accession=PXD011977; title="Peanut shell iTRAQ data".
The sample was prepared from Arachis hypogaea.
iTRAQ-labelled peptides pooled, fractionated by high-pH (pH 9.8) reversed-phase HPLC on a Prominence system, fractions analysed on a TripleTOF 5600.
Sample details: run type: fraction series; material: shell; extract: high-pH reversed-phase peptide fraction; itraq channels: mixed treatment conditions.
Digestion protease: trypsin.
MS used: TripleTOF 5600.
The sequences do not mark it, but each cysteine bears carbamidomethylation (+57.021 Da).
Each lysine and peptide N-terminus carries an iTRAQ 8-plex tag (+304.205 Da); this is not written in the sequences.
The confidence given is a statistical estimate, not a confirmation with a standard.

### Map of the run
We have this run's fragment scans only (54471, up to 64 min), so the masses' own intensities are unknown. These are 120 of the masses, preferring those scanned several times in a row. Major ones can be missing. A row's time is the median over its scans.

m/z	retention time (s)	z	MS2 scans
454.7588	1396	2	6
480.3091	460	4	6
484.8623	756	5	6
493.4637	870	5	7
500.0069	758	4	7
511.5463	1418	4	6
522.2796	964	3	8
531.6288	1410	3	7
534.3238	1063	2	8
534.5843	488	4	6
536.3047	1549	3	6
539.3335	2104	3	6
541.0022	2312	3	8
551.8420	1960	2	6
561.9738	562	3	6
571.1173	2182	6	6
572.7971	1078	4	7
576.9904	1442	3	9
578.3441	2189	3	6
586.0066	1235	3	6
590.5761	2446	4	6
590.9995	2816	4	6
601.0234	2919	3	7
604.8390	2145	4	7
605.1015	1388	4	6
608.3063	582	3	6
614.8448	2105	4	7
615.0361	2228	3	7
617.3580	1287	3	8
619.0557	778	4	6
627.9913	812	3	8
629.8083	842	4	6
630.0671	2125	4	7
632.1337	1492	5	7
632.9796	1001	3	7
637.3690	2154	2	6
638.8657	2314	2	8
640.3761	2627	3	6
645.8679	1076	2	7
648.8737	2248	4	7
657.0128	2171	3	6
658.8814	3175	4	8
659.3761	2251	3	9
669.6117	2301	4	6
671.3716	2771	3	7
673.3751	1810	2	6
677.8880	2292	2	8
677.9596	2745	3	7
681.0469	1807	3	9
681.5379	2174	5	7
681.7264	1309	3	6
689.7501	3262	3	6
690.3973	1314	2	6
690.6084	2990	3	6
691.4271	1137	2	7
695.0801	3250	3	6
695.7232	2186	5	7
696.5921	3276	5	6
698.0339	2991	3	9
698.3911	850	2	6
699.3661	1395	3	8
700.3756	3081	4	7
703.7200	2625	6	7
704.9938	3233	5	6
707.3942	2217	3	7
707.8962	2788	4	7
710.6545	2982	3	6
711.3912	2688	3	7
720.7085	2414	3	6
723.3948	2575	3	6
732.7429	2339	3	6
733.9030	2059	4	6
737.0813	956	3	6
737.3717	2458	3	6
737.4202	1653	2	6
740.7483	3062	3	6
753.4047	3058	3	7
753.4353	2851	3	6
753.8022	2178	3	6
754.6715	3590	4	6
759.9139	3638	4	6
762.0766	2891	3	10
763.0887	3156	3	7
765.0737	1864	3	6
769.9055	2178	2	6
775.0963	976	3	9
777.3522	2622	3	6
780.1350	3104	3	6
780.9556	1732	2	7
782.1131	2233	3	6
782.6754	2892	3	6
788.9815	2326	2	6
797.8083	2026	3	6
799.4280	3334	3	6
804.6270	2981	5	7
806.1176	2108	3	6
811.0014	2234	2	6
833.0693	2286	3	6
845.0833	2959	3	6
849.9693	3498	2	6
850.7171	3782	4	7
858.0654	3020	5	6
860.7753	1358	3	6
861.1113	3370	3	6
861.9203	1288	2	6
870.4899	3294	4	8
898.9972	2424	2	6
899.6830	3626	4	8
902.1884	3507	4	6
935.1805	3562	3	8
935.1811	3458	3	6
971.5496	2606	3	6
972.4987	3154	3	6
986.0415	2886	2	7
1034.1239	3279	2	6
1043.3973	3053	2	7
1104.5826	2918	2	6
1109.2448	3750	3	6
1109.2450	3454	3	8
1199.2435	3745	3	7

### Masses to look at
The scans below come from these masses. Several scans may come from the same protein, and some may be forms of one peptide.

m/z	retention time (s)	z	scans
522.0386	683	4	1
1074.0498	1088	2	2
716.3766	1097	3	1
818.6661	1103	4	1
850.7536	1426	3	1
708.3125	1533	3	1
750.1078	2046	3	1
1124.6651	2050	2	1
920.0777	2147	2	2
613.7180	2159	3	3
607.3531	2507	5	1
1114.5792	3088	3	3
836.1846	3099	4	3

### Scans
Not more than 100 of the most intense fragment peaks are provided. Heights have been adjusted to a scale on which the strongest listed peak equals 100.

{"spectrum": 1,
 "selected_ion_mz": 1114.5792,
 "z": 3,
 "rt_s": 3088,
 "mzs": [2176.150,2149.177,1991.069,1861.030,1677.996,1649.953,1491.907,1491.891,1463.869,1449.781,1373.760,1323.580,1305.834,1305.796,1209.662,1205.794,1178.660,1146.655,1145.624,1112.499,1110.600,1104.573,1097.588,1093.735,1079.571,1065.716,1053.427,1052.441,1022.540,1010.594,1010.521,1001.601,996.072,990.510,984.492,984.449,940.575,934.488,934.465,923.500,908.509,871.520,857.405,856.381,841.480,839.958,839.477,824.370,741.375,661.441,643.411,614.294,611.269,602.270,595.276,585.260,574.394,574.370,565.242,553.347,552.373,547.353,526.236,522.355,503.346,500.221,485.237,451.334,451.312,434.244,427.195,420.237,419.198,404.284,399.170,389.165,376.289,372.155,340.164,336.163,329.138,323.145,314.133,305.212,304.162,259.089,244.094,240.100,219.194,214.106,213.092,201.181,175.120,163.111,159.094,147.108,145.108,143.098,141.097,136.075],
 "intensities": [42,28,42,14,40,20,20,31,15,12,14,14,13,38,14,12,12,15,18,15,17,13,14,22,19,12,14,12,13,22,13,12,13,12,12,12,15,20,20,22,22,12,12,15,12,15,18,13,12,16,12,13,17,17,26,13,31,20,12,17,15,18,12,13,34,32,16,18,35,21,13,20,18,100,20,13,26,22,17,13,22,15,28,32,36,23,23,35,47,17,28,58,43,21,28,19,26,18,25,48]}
Best hit: VVASKPDWWPSEWLQDQQQTAYA, probability 0.90
Source protein: CAF17 C-terminal domain-containing protein (Ahy_B05g079077, A0A444Z8X5)
What each peak is: immonium Y at 136.075 | immonium W at 159.094 | cleaved tag at 305.212 | internal PSE at 314.133 | a1 at 376.289 | b1 at 404.284 | internal LQDQ at 485.237 | b2 at 503.346 | b5 2+ at 547.353 | b3 at 574.394 | b4-H2O at 643.411 | b9 2+ at 839.477 | a5 at 1065.716 | b5 at 1093.735 | b14 2+ at 1145.624 | b15 2+ at 1209.662 | b7 at 1305.796 | b8 at 1491.891 | b12 at 1991.069

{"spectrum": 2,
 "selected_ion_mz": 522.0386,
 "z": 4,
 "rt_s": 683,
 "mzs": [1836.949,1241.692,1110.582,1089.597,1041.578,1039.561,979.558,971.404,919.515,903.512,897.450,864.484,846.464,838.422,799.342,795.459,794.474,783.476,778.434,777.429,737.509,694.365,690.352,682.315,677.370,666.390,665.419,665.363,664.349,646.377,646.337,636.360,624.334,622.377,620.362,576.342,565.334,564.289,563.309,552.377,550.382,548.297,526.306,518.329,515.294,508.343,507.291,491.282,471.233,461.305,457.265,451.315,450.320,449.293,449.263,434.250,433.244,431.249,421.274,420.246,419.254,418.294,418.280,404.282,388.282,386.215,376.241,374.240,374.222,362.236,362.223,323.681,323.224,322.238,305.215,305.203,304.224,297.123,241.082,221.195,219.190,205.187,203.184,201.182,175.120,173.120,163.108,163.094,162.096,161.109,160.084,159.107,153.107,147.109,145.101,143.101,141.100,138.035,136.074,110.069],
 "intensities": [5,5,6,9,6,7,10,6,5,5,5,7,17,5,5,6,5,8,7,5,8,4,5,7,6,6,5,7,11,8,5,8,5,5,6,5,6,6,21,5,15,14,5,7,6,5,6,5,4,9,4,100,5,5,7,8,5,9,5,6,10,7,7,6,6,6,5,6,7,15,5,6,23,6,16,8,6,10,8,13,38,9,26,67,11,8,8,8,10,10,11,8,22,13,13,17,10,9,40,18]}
Best hit: GSNTLSIQGQEDVK with an M+1 precursor, probability 0.55; else GSNTLSIQ(+0.98)GQEDVK, probability 0.25; else GSNTLSIQGQ(+0.98)EDVK, probability 0.20
Either deamidation, or the instrument picked a heavier isotope.
Source protein: CAF17 C-terminal domain-containing protein (Ahy_B05g079077, A0A444Z8X5)
What each peak is, assuming the first: b1 at 362.236 | a2 at 421.274 | b2-H2O at 431.249 | b2 at 449.263 | y1 at 451.315 | y2 at 550.382 | b3 at 563.309 | a4 at 636.360 | b4-H2O at 646.337 | b4 at 664.349 | y3 at 665.419 | b5 at 777.429 | b5 13C at 778.434 | b6-H2O at 846.464 | b6 at 864.484 | y7-H2O at 1089.597

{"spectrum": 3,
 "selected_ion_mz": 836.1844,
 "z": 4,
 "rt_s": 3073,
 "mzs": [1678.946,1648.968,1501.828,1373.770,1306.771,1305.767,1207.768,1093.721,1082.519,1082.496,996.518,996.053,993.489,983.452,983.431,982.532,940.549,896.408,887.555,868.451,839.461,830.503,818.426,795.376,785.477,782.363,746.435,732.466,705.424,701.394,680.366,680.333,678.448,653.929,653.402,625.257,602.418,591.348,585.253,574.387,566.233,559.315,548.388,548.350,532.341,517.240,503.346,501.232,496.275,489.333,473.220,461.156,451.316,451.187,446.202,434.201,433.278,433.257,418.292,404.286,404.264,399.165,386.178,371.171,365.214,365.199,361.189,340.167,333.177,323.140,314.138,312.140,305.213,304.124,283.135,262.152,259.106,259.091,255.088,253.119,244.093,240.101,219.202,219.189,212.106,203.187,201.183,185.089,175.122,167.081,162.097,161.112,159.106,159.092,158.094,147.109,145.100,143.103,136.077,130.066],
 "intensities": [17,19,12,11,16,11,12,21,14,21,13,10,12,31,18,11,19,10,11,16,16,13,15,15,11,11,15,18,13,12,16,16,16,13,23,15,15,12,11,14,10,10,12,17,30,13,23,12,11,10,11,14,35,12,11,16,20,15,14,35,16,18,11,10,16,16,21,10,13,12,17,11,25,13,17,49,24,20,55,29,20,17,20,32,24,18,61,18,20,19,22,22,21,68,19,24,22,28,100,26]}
The same neutral mass as scan 1, at another charge and at about the same time. The peaks in common include that scan's b1, b2, b3 and b5.
Best hit: VVASKPDWWPSEWLQDQQQTAYA, probability 0.90
Source protein: CAF17 C-terminal domain-containing protein (Ahy_B05g079077, A0A444Z8X5)
What each peak is: immonium Y at 136.077 | immonium W at 159.092 | y2 at 253.119 | cleaved tag at 305.213 | b1 at 404.286 | b2 at 503.346 | b3 at 574.387 | b7 2+ at 653.402 | b8 2+ at 746.435 | b12 2+ at 996.053 | b5 at 1093.721

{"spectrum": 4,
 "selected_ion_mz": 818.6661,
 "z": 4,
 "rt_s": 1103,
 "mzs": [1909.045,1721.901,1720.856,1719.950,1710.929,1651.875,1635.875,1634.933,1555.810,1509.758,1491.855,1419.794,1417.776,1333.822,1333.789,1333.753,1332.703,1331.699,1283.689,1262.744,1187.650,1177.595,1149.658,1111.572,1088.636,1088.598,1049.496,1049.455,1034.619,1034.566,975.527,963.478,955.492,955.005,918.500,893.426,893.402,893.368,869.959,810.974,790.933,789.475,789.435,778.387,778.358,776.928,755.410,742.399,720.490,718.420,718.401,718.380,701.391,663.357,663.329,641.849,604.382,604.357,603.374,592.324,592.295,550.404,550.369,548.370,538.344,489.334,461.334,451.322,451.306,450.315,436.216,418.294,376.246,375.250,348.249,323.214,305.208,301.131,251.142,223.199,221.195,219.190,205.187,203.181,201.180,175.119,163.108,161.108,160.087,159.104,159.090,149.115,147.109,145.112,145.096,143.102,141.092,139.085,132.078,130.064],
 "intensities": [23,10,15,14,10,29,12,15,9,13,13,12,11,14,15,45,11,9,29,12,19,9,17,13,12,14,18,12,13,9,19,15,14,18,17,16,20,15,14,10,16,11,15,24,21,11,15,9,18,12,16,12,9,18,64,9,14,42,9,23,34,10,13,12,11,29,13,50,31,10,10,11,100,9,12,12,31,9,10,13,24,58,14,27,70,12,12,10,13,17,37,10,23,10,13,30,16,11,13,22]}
Best hit: SSNKEEPEAASLGWGAGVDN(+0.98)AGVSSSR, probability 0.90
Source protein: CAF17 C-terminal domain-containing protein (Ahy_B05g079077, A0A444Z8X5)
What each peak is: immonium W at 159.090 | y1 at 175.119 | y4 at 436.216 | y6 at 592.295 | y7 at 663.329 | b8 2+ at 755.410 | y8 at 778.358 | b9 2+ at 790.933 | b11 2+ at 869.959 | y9 at 893.402 | b13 2+ at 955.005 | y11 at 1049.496 | b6 at 1283.689 | b10 at 1651.875 | b11-NH3 at 1721.901 | b13 at 1909.045

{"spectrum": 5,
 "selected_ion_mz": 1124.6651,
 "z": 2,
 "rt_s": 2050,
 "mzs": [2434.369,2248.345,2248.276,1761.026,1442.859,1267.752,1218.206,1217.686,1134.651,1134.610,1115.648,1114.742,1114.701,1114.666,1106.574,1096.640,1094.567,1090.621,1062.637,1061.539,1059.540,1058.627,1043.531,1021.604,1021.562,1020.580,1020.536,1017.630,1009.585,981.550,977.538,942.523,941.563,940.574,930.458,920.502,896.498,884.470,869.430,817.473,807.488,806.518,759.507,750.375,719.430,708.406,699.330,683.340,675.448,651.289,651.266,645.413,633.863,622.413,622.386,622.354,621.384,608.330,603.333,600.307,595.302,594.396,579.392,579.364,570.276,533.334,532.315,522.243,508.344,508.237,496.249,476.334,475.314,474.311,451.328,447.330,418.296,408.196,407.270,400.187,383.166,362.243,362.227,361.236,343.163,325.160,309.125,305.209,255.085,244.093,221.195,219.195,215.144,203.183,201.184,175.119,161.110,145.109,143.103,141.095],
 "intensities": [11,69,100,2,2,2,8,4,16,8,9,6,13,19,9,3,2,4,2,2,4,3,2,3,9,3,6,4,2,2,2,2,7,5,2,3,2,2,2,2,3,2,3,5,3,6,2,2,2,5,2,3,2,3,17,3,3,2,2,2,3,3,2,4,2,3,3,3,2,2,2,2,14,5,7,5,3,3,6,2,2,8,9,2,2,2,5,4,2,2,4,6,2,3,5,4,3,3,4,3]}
Best hit: GIFPSNTIPPLVEAGK, probability 0.99
Source protein: CAF17 C-terminal domain-containing protein (Ahy_B05g079077, A0A444Z8X5)
What each peak is: a2 at 447.330 | b2 at 475.314 | y2 at 508.344 | a3 at 594.396 | b3 at 622.386 | y4 at 708.406 | b4 at 719.430 | y5 at 807.488 | b6 at 920.502 | y7 at 1017.630 | b7 at 1021.562 | y8 at 1114.666 | p-H2O 2+ at 1115.648 | b8 at 1134.651 | y11 at 1442.859

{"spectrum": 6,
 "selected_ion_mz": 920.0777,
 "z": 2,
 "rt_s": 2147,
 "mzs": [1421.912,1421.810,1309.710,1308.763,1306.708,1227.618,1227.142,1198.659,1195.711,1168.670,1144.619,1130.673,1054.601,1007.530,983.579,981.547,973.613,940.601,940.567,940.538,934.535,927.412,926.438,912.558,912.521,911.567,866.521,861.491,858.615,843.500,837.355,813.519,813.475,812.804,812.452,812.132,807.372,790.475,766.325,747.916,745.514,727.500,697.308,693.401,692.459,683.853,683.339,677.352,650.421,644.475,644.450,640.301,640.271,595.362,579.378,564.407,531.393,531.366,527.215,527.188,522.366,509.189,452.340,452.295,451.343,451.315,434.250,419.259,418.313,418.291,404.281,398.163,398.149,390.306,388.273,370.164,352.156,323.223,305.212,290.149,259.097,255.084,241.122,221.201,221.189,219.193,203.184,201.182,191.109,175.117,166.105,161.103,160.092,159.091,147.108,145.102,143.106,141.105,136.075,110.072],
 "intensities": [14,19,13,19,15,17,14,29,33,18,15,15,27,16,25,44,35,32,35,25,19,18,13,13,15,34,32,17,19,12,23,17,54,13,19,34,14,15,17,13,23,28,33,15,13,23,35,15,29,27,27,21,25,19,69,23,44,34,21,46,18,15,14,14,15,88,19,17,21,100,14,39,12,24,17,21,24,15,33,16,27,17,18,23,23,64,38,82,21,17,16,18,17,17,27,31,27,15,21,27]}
Best hit: LLLTIDNSTLK, probability 0.99
Source protein: CRAL-TRIO domain-containing protein (Ahy_B03g067310, A0A445A6E5)
What each peak is: cleaved tag at 305.212 | a1 at 390.306 | b1 at 418.291 | y1 at 451.315 | y2 at 564.407 | b3 at 644.475 | b4-H2O at 727.500 | b4 at 745.514 | y5 at 866.521 | p-NH3 2+ at 911.567 | b6 at 973.613 | y6 at 981.547 | y9 at 1308.763

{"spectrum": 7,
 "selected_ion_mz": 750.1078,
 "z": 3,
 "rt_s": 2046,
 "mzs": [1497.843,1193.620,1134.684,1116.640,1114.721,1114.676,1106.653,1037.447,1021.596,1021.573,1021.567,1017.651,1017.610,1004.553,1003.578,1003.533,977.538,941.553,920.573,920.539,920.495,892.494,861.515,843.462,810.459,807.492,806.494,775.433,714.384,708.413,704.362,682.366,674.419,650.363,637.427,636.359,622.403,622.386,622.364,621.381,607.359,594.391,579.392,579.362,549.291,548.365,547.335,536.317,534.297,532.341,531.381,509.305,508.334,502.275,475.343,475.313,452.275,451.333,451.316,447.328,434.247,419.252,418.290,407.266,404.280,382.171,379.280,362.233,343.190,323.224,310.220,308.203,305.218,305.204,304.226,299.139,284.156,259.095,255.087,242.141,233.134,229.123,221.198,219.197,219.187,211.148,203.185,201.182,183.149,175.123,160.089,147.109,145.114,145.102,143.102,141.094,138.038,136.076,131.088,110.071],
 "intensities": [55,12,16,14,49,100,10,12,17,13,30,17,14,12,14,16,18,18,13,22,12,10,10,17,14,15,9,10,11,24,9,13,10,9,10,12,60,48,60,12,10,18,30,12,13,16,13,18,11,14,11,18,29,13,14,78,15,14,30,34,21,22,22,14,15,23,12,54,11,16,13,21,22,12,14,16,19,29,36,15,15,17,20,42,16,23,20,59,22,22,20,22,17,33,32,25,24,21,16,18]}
The same neutral mass as scan 5, in a different charge state and at about the same time. Recurring here: that scan's b2, b3, b7, y2, y4, y5, y7 and y8.
Best hit: GIFPSNTIPPLVEAGK, probability 0.99
Source protein: CAF17 C-terminal domain-containing protein (Ahy_B05g079077, A0A444Z8X5)
What each peak is: b1 at 362.233 | internal PPLV at 407.266 | a2 at 447.328 | y1 at 451.316 | y6-NH3 2+ at 452.275 | b2 at 475.313 | y2 at 508.334 | a3 at 594.391 | b3 at 622.386 | y4 at 708.413 | y5 at 807.492 | y6 at 920.573 | b7-H2O at 1003.533 | b7-NH3 at 1004.553 | y7 at 1017.610 | b7 at 1021.567 | y8 at 1114.676 | b8-H2O at 1116.640

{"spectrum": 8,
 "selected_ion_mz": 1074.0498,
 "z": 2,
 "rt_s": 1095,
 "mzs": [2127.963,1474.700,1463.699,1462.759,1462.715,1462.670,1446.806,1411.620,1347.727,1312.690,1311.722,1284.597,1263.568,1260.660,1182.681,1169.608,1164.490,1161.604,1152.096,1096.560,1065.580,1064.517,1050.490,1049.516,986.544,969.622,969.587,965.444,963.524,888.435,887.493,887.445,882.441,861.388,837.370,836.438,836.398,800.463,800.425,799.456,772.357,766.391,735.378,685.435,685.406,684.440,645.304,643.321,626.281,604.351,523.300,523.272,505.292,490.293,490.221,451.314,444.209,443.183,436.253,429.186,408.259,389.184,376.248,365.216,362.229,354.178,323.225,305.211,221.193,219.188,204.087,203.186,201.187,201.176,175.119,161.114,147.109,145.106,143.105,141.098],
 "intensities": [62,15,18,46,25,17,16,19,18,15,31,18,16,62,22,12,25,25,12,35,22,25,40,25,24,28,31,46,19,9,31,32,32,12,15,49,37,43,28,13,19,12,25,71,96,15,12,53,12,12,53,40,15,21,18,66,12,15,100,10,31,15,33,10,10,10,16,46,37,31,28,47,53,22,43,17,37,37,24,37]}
Best hit: MSPTDEPVVSN(+0.98)SFK, probability 0.85
Source protein: CRAL-TRIO domain-containing protein (Ahy_B03g067310, A0A445A6E5)
What each peak is: cleaved tag at 305.211 | a1 at 408.259 | b1 at 436.253 | y1 at 451.314 | y3 at 685.406 | b5 at 836.398 | y5 at 887.493 | b6 at 965.444 | y6 at 986.544 | y8 at 1182.681 | b9 at 1260.660 | y9 at 1311.722 | b11 at 1462.715

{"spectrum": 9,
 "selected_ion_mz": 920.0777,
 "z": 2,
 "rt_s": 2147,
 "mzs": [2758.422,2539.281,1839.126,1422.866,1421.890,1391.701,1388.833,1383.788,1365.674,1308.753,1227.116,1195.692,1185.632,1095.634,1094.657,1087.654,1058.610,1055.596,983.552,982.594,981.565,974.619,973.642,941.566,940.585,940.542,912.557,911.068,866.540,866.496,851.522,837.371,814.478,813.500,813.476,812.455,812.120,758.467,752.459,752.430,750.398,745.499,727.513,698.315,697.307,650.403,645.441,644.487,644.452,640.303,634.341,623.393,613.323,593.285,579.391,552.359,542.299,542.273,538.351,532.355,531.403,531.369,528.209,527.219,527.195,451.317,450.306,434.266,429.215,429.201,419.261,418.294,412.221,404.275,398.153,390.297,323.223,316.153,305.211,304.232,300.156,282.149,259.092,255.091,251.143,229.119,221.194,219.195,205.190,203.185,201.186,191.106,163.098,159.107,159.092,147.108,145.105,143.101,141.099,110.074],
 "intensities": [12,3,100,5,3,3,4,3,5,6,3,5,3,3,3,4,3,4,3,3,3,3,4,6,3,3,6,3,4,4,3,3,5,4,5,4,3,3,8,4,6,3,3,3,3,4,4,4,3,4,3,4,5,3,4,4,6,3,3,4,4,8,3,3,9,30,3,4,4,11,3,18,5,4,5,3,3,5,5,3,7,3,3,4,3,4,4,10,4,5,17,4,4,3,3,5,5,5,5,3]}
Same precursor as scan 6 and at about the same time. Shared peaks include scan 6's b1, b4, y1, y5, y6 and y9.
Best hit: LLLTIDNSTLK, probability 0.99
Source protein: CRAL-TRIO domain-containing protein (Ahy_B03g067310, A0A445A6E5)
What each peak is: cleaved tag at 305.211 | a1 at 390.297 | b1 at 418.294 | y1 at 451.317 | b4-H2O at 727.513 | b4 at 745.499 | y5 at 866.540 | p-H2O 2+ at 911.068 | b6 at 973.642 | y6 at 981.565 | b7 at 1087.654 | y7 at 1094.657 | y8 at 1195.692 | y9 at 1308.753 | b10 at 1388.833

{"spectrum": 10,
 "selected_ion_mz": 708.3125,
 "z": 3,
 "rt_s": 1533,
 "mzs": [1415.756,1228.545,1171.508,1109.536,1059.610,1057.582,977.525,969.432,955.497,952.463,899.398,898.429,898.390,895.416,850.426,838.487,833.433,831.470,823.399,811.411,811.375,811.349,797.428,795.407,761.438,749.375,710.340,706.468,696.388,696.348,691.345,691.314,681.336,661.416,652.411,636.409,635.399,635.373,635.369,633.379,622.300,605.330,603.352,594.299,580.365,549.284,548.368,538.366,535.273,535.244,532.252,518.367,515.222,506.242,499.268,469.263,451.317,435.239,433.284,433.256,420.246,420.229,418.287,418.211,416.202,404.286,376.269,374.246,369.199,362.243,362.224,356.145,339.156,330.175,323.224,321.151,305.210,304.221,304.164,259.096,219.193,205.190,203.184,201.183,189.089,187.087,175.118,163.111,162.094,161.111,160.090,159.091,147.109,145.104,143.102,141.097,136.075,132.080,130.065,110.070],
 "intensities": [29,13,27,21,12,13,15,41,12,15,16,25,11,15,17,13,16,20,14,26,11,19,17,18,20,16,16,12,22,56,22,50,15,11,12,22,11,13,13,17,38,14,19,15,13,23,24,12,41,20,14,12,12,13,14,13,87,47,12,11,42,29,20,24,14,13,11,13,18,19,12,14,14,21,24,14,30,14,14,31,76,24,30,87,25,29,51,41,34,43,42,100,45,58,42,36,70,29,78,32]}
Best hit: DDSSWGSDASDFNPYR, probability 0.99
Source protein: Cytochrome P450 (Ahy_A10g047040, A0A445B1F0)
What each peak is: immonium Y at 136.075 | immonium W at 159.091 | y1 at 175.118 | y2-NH3 at 321.151 | y3-NH3 at 418.211 | b1 at 420.246 | y3 at 435.239 | y4-NH3 at 532.252 | b2 at 535.273 | y4 at 549.284 | a3 at 594.299 | b3 at 622.300 | b4-H2O at 691.314 | y5 at 696.348 | y6 at 811.375 | b5 at 895.416 | y7 at 898.390 | y8 at 969.432 | y10 at 1171.508 | y11 at 1228.545

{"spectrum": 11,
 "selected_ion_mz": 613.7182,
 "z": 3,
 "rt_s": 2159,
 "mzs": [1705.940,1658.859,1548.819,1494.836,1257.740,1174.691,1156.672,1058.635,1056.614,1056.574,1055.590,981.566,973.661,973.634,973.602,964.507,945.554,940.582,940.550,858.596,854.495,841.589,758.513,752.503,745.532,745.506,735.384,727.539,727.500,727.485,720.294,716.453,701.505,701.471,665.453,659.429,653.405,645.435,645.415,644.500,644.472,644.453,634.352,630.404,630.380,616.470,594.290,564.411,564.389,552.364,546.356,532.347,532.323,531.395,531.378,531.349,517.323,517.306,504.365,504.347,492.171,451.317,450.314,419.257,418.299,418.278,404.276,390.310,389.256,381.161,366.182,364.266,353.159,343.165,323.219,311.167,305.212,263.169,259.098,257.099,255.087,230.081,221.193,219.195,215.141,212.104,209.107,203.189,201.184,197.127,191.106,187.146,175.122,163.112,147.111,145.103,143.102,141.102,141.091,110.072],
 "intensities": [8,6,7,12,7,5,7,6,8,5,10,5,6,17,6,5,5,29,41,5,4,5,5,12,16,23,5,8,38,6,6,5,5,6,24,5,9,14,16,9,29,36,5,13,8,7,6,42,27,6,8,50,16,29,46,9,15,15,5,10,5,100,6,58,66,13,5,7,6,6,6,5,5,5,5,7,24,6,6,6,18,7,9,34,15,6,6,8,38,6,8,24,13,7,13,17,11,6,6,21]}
The same neutral mass as scan 6, in a different charge state and at about the same time. Shared peaks include that scan's b1, b3, b4, b6, y1, y2 and y6.
Best hit: LLLTIDNSTLK, probability 0.99
Source protein: CRAL-TRIO domain-containing protein (Ahy_B03g067310, A0A445A6E5)
What each peak is: cleaved tag at 305.212 | internal IDN at 343.165 | b1 at 418.299 | y1 at 451.317 | b2 at 531.378 | y2 at 564.411 | a3 at 616.470 | b3 at 644.472 | y3 at 665.453 | b4-H2O at 727.500 | b4 at 745.506 | b5 at 858.596 | y6-NH3 at 964.507 | b6 at 973.634 | y6 at 981.566 | b8-H2O at 1156.672 | b8 at 1174.691 | b9-H2O at 1257.740

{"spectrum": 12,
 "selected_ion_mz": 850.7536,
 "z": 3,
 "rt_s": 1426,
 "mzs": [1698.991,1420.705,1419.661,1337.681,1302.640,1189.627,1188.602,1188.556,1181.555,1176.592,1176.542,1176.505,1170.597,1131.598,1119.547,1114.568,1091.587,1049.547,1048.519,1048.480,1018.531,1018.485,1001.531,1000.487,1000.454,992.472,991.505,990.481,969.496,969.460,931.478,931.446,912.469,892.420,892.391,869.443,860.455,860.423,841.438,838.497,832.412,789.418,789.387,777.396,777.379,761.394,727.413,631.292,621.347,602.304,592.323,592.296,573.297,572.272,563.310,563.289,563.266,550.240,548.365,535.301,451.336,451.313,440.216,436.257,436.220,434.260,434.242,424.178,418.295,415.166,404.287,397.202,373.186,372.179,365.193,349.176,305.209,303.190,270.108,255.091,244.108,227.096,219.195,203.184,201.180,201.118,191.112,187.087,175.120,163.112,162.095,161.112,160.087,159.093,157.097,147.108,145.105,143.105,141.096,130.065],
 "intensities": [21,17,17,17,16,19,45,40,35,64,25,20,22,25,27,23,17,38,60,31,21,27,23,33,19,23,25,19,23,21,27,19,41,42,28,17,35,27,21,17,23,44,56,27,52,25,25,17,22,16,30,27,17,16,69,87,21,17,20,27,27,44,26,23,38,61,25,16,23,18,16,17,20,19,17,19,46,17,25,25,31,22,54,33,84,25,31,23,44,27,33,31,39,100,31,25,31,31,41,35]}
Relative to scan 4, this peptide measures about 721.40 Da lighter. The peaks in common include that scan's y1, y4 and y6.
Best hit: EEPEAASLGWGAGVDNAGVSSSR, probability 0.99
Source protein: CAF17 C-terminal domain-containing protein (Ahy_B05g079077, A0A444Z8X5)
What each peak is: immonium W at 159.093 | y1 at 175.120 | cleaved tag at 305.209 | y3 at 349.176 | b1 at 434.260 | y4 at 436.220 | a2 at 535.301 | b2 at 563.289 | y6 at 592.296 | a4 at 761.394 | y8 at 777.379 | b4 at 789.387 | b5 at 860.423 | y9 at 892.420 | b6 at 931.478 | b7-H2O at 1000.487 | b7 at 1018.485 | y11 at 1048.519 | y12 at 1119.547 | b8 at 1131.598 | b9-H2O at 1170.597 | y13 at 1176.542 | b9 at 1188.602 | y15 at 1419.661

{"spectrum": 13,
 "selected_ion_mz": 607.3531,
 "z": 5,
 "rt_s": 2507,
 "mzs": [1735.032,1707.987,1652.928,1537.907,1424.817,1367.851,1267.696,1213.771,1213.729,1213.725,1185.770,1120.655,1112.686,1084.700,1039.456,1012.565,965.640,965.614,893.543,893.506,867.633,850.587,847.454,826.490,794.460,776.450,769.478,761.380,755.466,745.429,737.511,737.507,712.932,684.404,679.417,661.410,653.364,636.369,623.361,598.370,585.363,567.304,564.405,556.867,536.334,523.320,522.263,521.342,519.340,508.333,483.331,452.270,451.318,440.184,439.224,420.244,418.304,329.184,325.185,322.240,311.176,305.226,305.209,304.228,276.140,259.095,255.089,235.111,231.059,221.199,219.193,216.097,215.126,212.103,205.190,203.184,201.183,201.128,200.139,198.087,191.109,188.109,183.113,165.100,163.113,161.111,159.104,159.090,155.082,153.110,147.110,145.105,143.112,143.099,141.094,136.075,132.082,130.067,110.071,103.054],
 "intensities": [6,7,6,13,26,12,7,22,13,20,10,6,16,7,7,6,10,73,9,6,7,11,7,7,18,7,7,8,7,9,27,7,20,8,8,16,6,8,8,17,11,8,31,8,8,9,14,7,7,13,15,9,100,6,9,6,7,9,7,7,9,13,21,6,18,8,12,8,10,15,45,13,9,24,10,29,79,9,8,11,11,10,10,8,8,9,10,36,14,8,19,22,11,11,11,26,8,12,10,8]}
Best hit: KLDFTPGGINTIFQVNDLK, probability 0.99
Source protein: CRAL-TRIO domain-containing protein (Ahy_B03g067310, A0A445A6E5)
What each peak is: internal PGG at 212.103 | cleaved tag at 305.209 | internal PGGI at 325.185 | y1 at 451.318 | y2 at 564.405 | b5-H2O 2+ at 598.370 | y3-H2O at 661.410 | y3 at 679.417 | b7 2+ at 684.404 | b8 2+ at 712.932 | b1 at 737.511 | b9 2+ at 769.478 | y4-NH3 at 776.450 | b10 2+ at 826.490 | b2 at 850.587 | b3 at 965.614 | b4 at 1112.686 | b15 2+ at 1120.655 | b5 at 1213.729 | b8 at 1424.817 | b9 at 1537.907 | b11-H2O at 1735.032

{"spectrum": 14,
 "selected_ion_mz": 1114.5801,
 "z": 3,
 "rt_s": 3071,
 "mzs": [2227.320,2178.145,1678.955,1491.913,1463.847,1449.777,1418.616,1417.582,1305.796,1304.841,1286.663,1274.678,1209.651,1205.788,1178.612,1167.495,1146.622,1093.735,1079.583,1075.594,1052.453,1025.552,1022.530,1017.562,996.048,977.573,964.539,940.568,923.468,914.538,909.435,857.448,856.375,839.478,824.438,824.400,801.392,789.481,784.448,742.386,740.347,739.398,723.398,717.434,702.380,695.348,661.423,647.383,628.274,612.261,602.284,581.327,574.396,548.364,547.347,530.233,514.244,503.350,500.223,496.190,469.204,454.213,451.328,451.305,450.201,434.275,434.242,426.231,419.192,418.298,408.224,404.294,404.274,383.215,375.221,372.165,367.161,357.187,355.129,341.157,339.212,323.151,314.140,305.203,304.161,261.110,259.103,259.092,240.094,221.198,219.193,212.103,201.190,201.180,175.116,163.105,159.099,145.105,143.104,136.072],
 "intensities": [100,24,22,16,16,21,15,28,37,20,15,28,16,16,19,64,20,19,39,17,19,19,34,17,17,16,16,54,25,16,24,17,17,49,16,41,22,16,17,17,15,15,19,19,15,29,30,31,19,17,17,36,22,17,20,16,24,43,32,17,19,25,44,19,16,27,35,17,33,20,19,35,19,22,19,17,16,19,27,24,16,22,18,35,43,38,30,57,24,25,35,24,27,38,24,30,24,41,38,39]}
Same precursor as scan 1 and at about the same time. The peaks in common include that scan's b1, b2, b3, b5, b7, b9 2+ and b15 2+.
Best hit: VVASKPDWWPSEWLQDQQQTAYA, probability 0.90
Source protein: CAF17 C-terminal domain-containing protein (Ahy_B05g079077, A0A444Z8X5)
What each peak is: b1 at 404.274 | b2 at 503.350 | b3 at 574.396 | b4 at 661.423 | b9 2+ at 839.478 | b12 2+ at 996.048 | y9 at 1052.453 | b5 at 1093.735 | b15 2+ at 1209.651 | b7 at 1305.796

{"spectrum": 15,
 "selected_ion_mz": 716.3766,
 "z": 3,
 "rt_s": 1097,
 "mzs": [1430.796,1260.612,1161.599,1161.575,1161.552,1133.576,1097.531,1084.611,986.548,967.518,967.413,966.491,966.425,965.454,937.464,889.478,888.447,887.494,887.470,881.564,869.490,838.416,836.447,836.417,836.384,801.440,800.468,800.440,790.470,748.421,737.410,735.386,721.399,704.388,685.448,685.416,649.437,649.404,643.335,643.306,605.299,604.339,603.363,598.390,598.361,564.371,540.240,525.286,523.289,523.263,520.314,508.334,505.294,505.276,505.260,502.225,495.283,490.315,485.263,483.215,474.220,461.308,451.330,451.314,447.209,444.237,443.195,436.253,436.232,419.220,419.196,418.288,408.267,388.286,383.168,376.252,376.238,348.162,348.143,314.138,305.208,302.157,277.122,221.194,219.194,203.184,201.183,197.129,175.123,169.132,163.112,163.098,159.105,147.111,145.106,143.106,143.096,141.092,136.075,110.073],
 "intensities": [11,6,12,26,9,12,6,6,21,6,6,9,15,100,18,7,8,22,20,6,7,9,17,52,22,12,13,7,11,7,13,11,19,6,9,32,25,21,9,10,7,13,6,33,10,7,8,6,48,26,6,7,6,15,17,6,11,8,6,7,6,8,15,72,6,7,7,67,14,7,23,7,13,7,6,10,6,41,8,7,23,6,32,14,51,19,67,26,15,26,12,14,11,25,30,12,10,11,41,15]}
Same neutral mass as scan 8, in a different charge state and at about the same time. Recurring here: scan 8's b1, b5, b6, y1, y3 and y6.
Best hit: MSPTDEPVVSN(+0.98)SFK, probability 0.99
Source protein: CRAL-TRIO domain-containing protein (Ahy_B03g067310, A0A445A6E5)
What each peak is: b1 at 436.253 | y5 2+ at 444.237 | y1 at 451.314 | y6-NH3 2+ at 485.263 | a2 at 495.283 | b2-H2O at 505.276 | b2 at 523.289 | y2 at 598.390 | y3 at 685.416 | b4 at 721.399 | y4 at 800.440 | b5 at 836.417 | y5 at 887.470 | a6 at 937.464 | b6 at 965.454 | y6 at 986.548 | a8 at 1133.576 | b8 at 1161.575

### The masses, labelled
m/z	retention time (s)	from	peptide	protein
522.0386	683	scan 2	GSNTLSIQGQEDVK with an M+1 precursor (uncertain)	CAF17 C-terminal domain-containing protein (A0A444Z8X5)
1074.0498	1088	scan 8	MSPTDEPVVSN(+0.98)SFK	CRAL-TRIO domain-containing protein (A0A445A6E5)
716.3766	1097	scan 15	MSPTDEPVVSN(+0.98)SFK	CRAL-TRIO domain-containing protein (A0A445A6E5)
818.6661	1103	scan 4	SSNKEEPEAASLGWGAGVDN(+0.98)AGVSSSR	CAF17 C-terminal domain-containing protein (A0A444Z8X5)
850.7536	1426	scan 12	EEPEAASLGWGAGVDNAGVSSSR	CAF17 C-terminal domain-containing protein (A0A444Z8X5)
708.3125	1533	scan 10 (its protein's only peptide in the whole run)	DDSSWGSDASDFNPYR	Cytochrome P450 (A0A445B1F0) (rests on one peptide)
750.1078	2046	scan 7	GIFPSNTIPPLVEAGK	CAF17 C-terminal domain-containing protein (A0A444Z8X5)
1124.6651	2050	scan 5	GIFPSNTIPPLVEAGK	CAF17 C-terminal domain-containing protein (A0A444Z8X5)
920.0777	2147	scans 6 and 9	LLLTIDNSTLK	CRAL-TRIO domain-containing protein (A0A445A6E5)
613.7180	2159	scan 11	LLLTIDNSTLK	CRAL-TRIO domain-containing protein (A0A445A6E5)
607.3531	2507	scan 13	KLDFTPGGINTIFQVNDLK	CRAL-TRIO domain-containing protein (A0A445A6E5)
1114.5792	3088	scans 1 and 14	VVASKPDWWPSEWLQDQQQTAYA	CAF17 C-terminal domain-containing protein (A0A444Z8X5)
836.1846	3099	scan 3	VVASKPDWWPSEWLQDQQQTAYA	CAF17 C-terminal domain-containing protein (A0A444Z8X5)

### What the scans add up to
- Scans 1, 2, 3, 4, 5, 7, 12 and 14: 5 peptides of CAF17 C-terminal domain-containing protein (Ahy_B05g079077, A0A444Z8X5). These scans cover residues 188-214, 235-250 and 372-408 of its 408 residues.
- Scans 6, 8, 9, 11, 13 and 15: 3 peptides of CRAL-TRIO domain-containing protein (Ahy_B03g067310, A0A445A6E5). These scans cover residues 261-279, 442-455 and 462-472 of its 487 residues.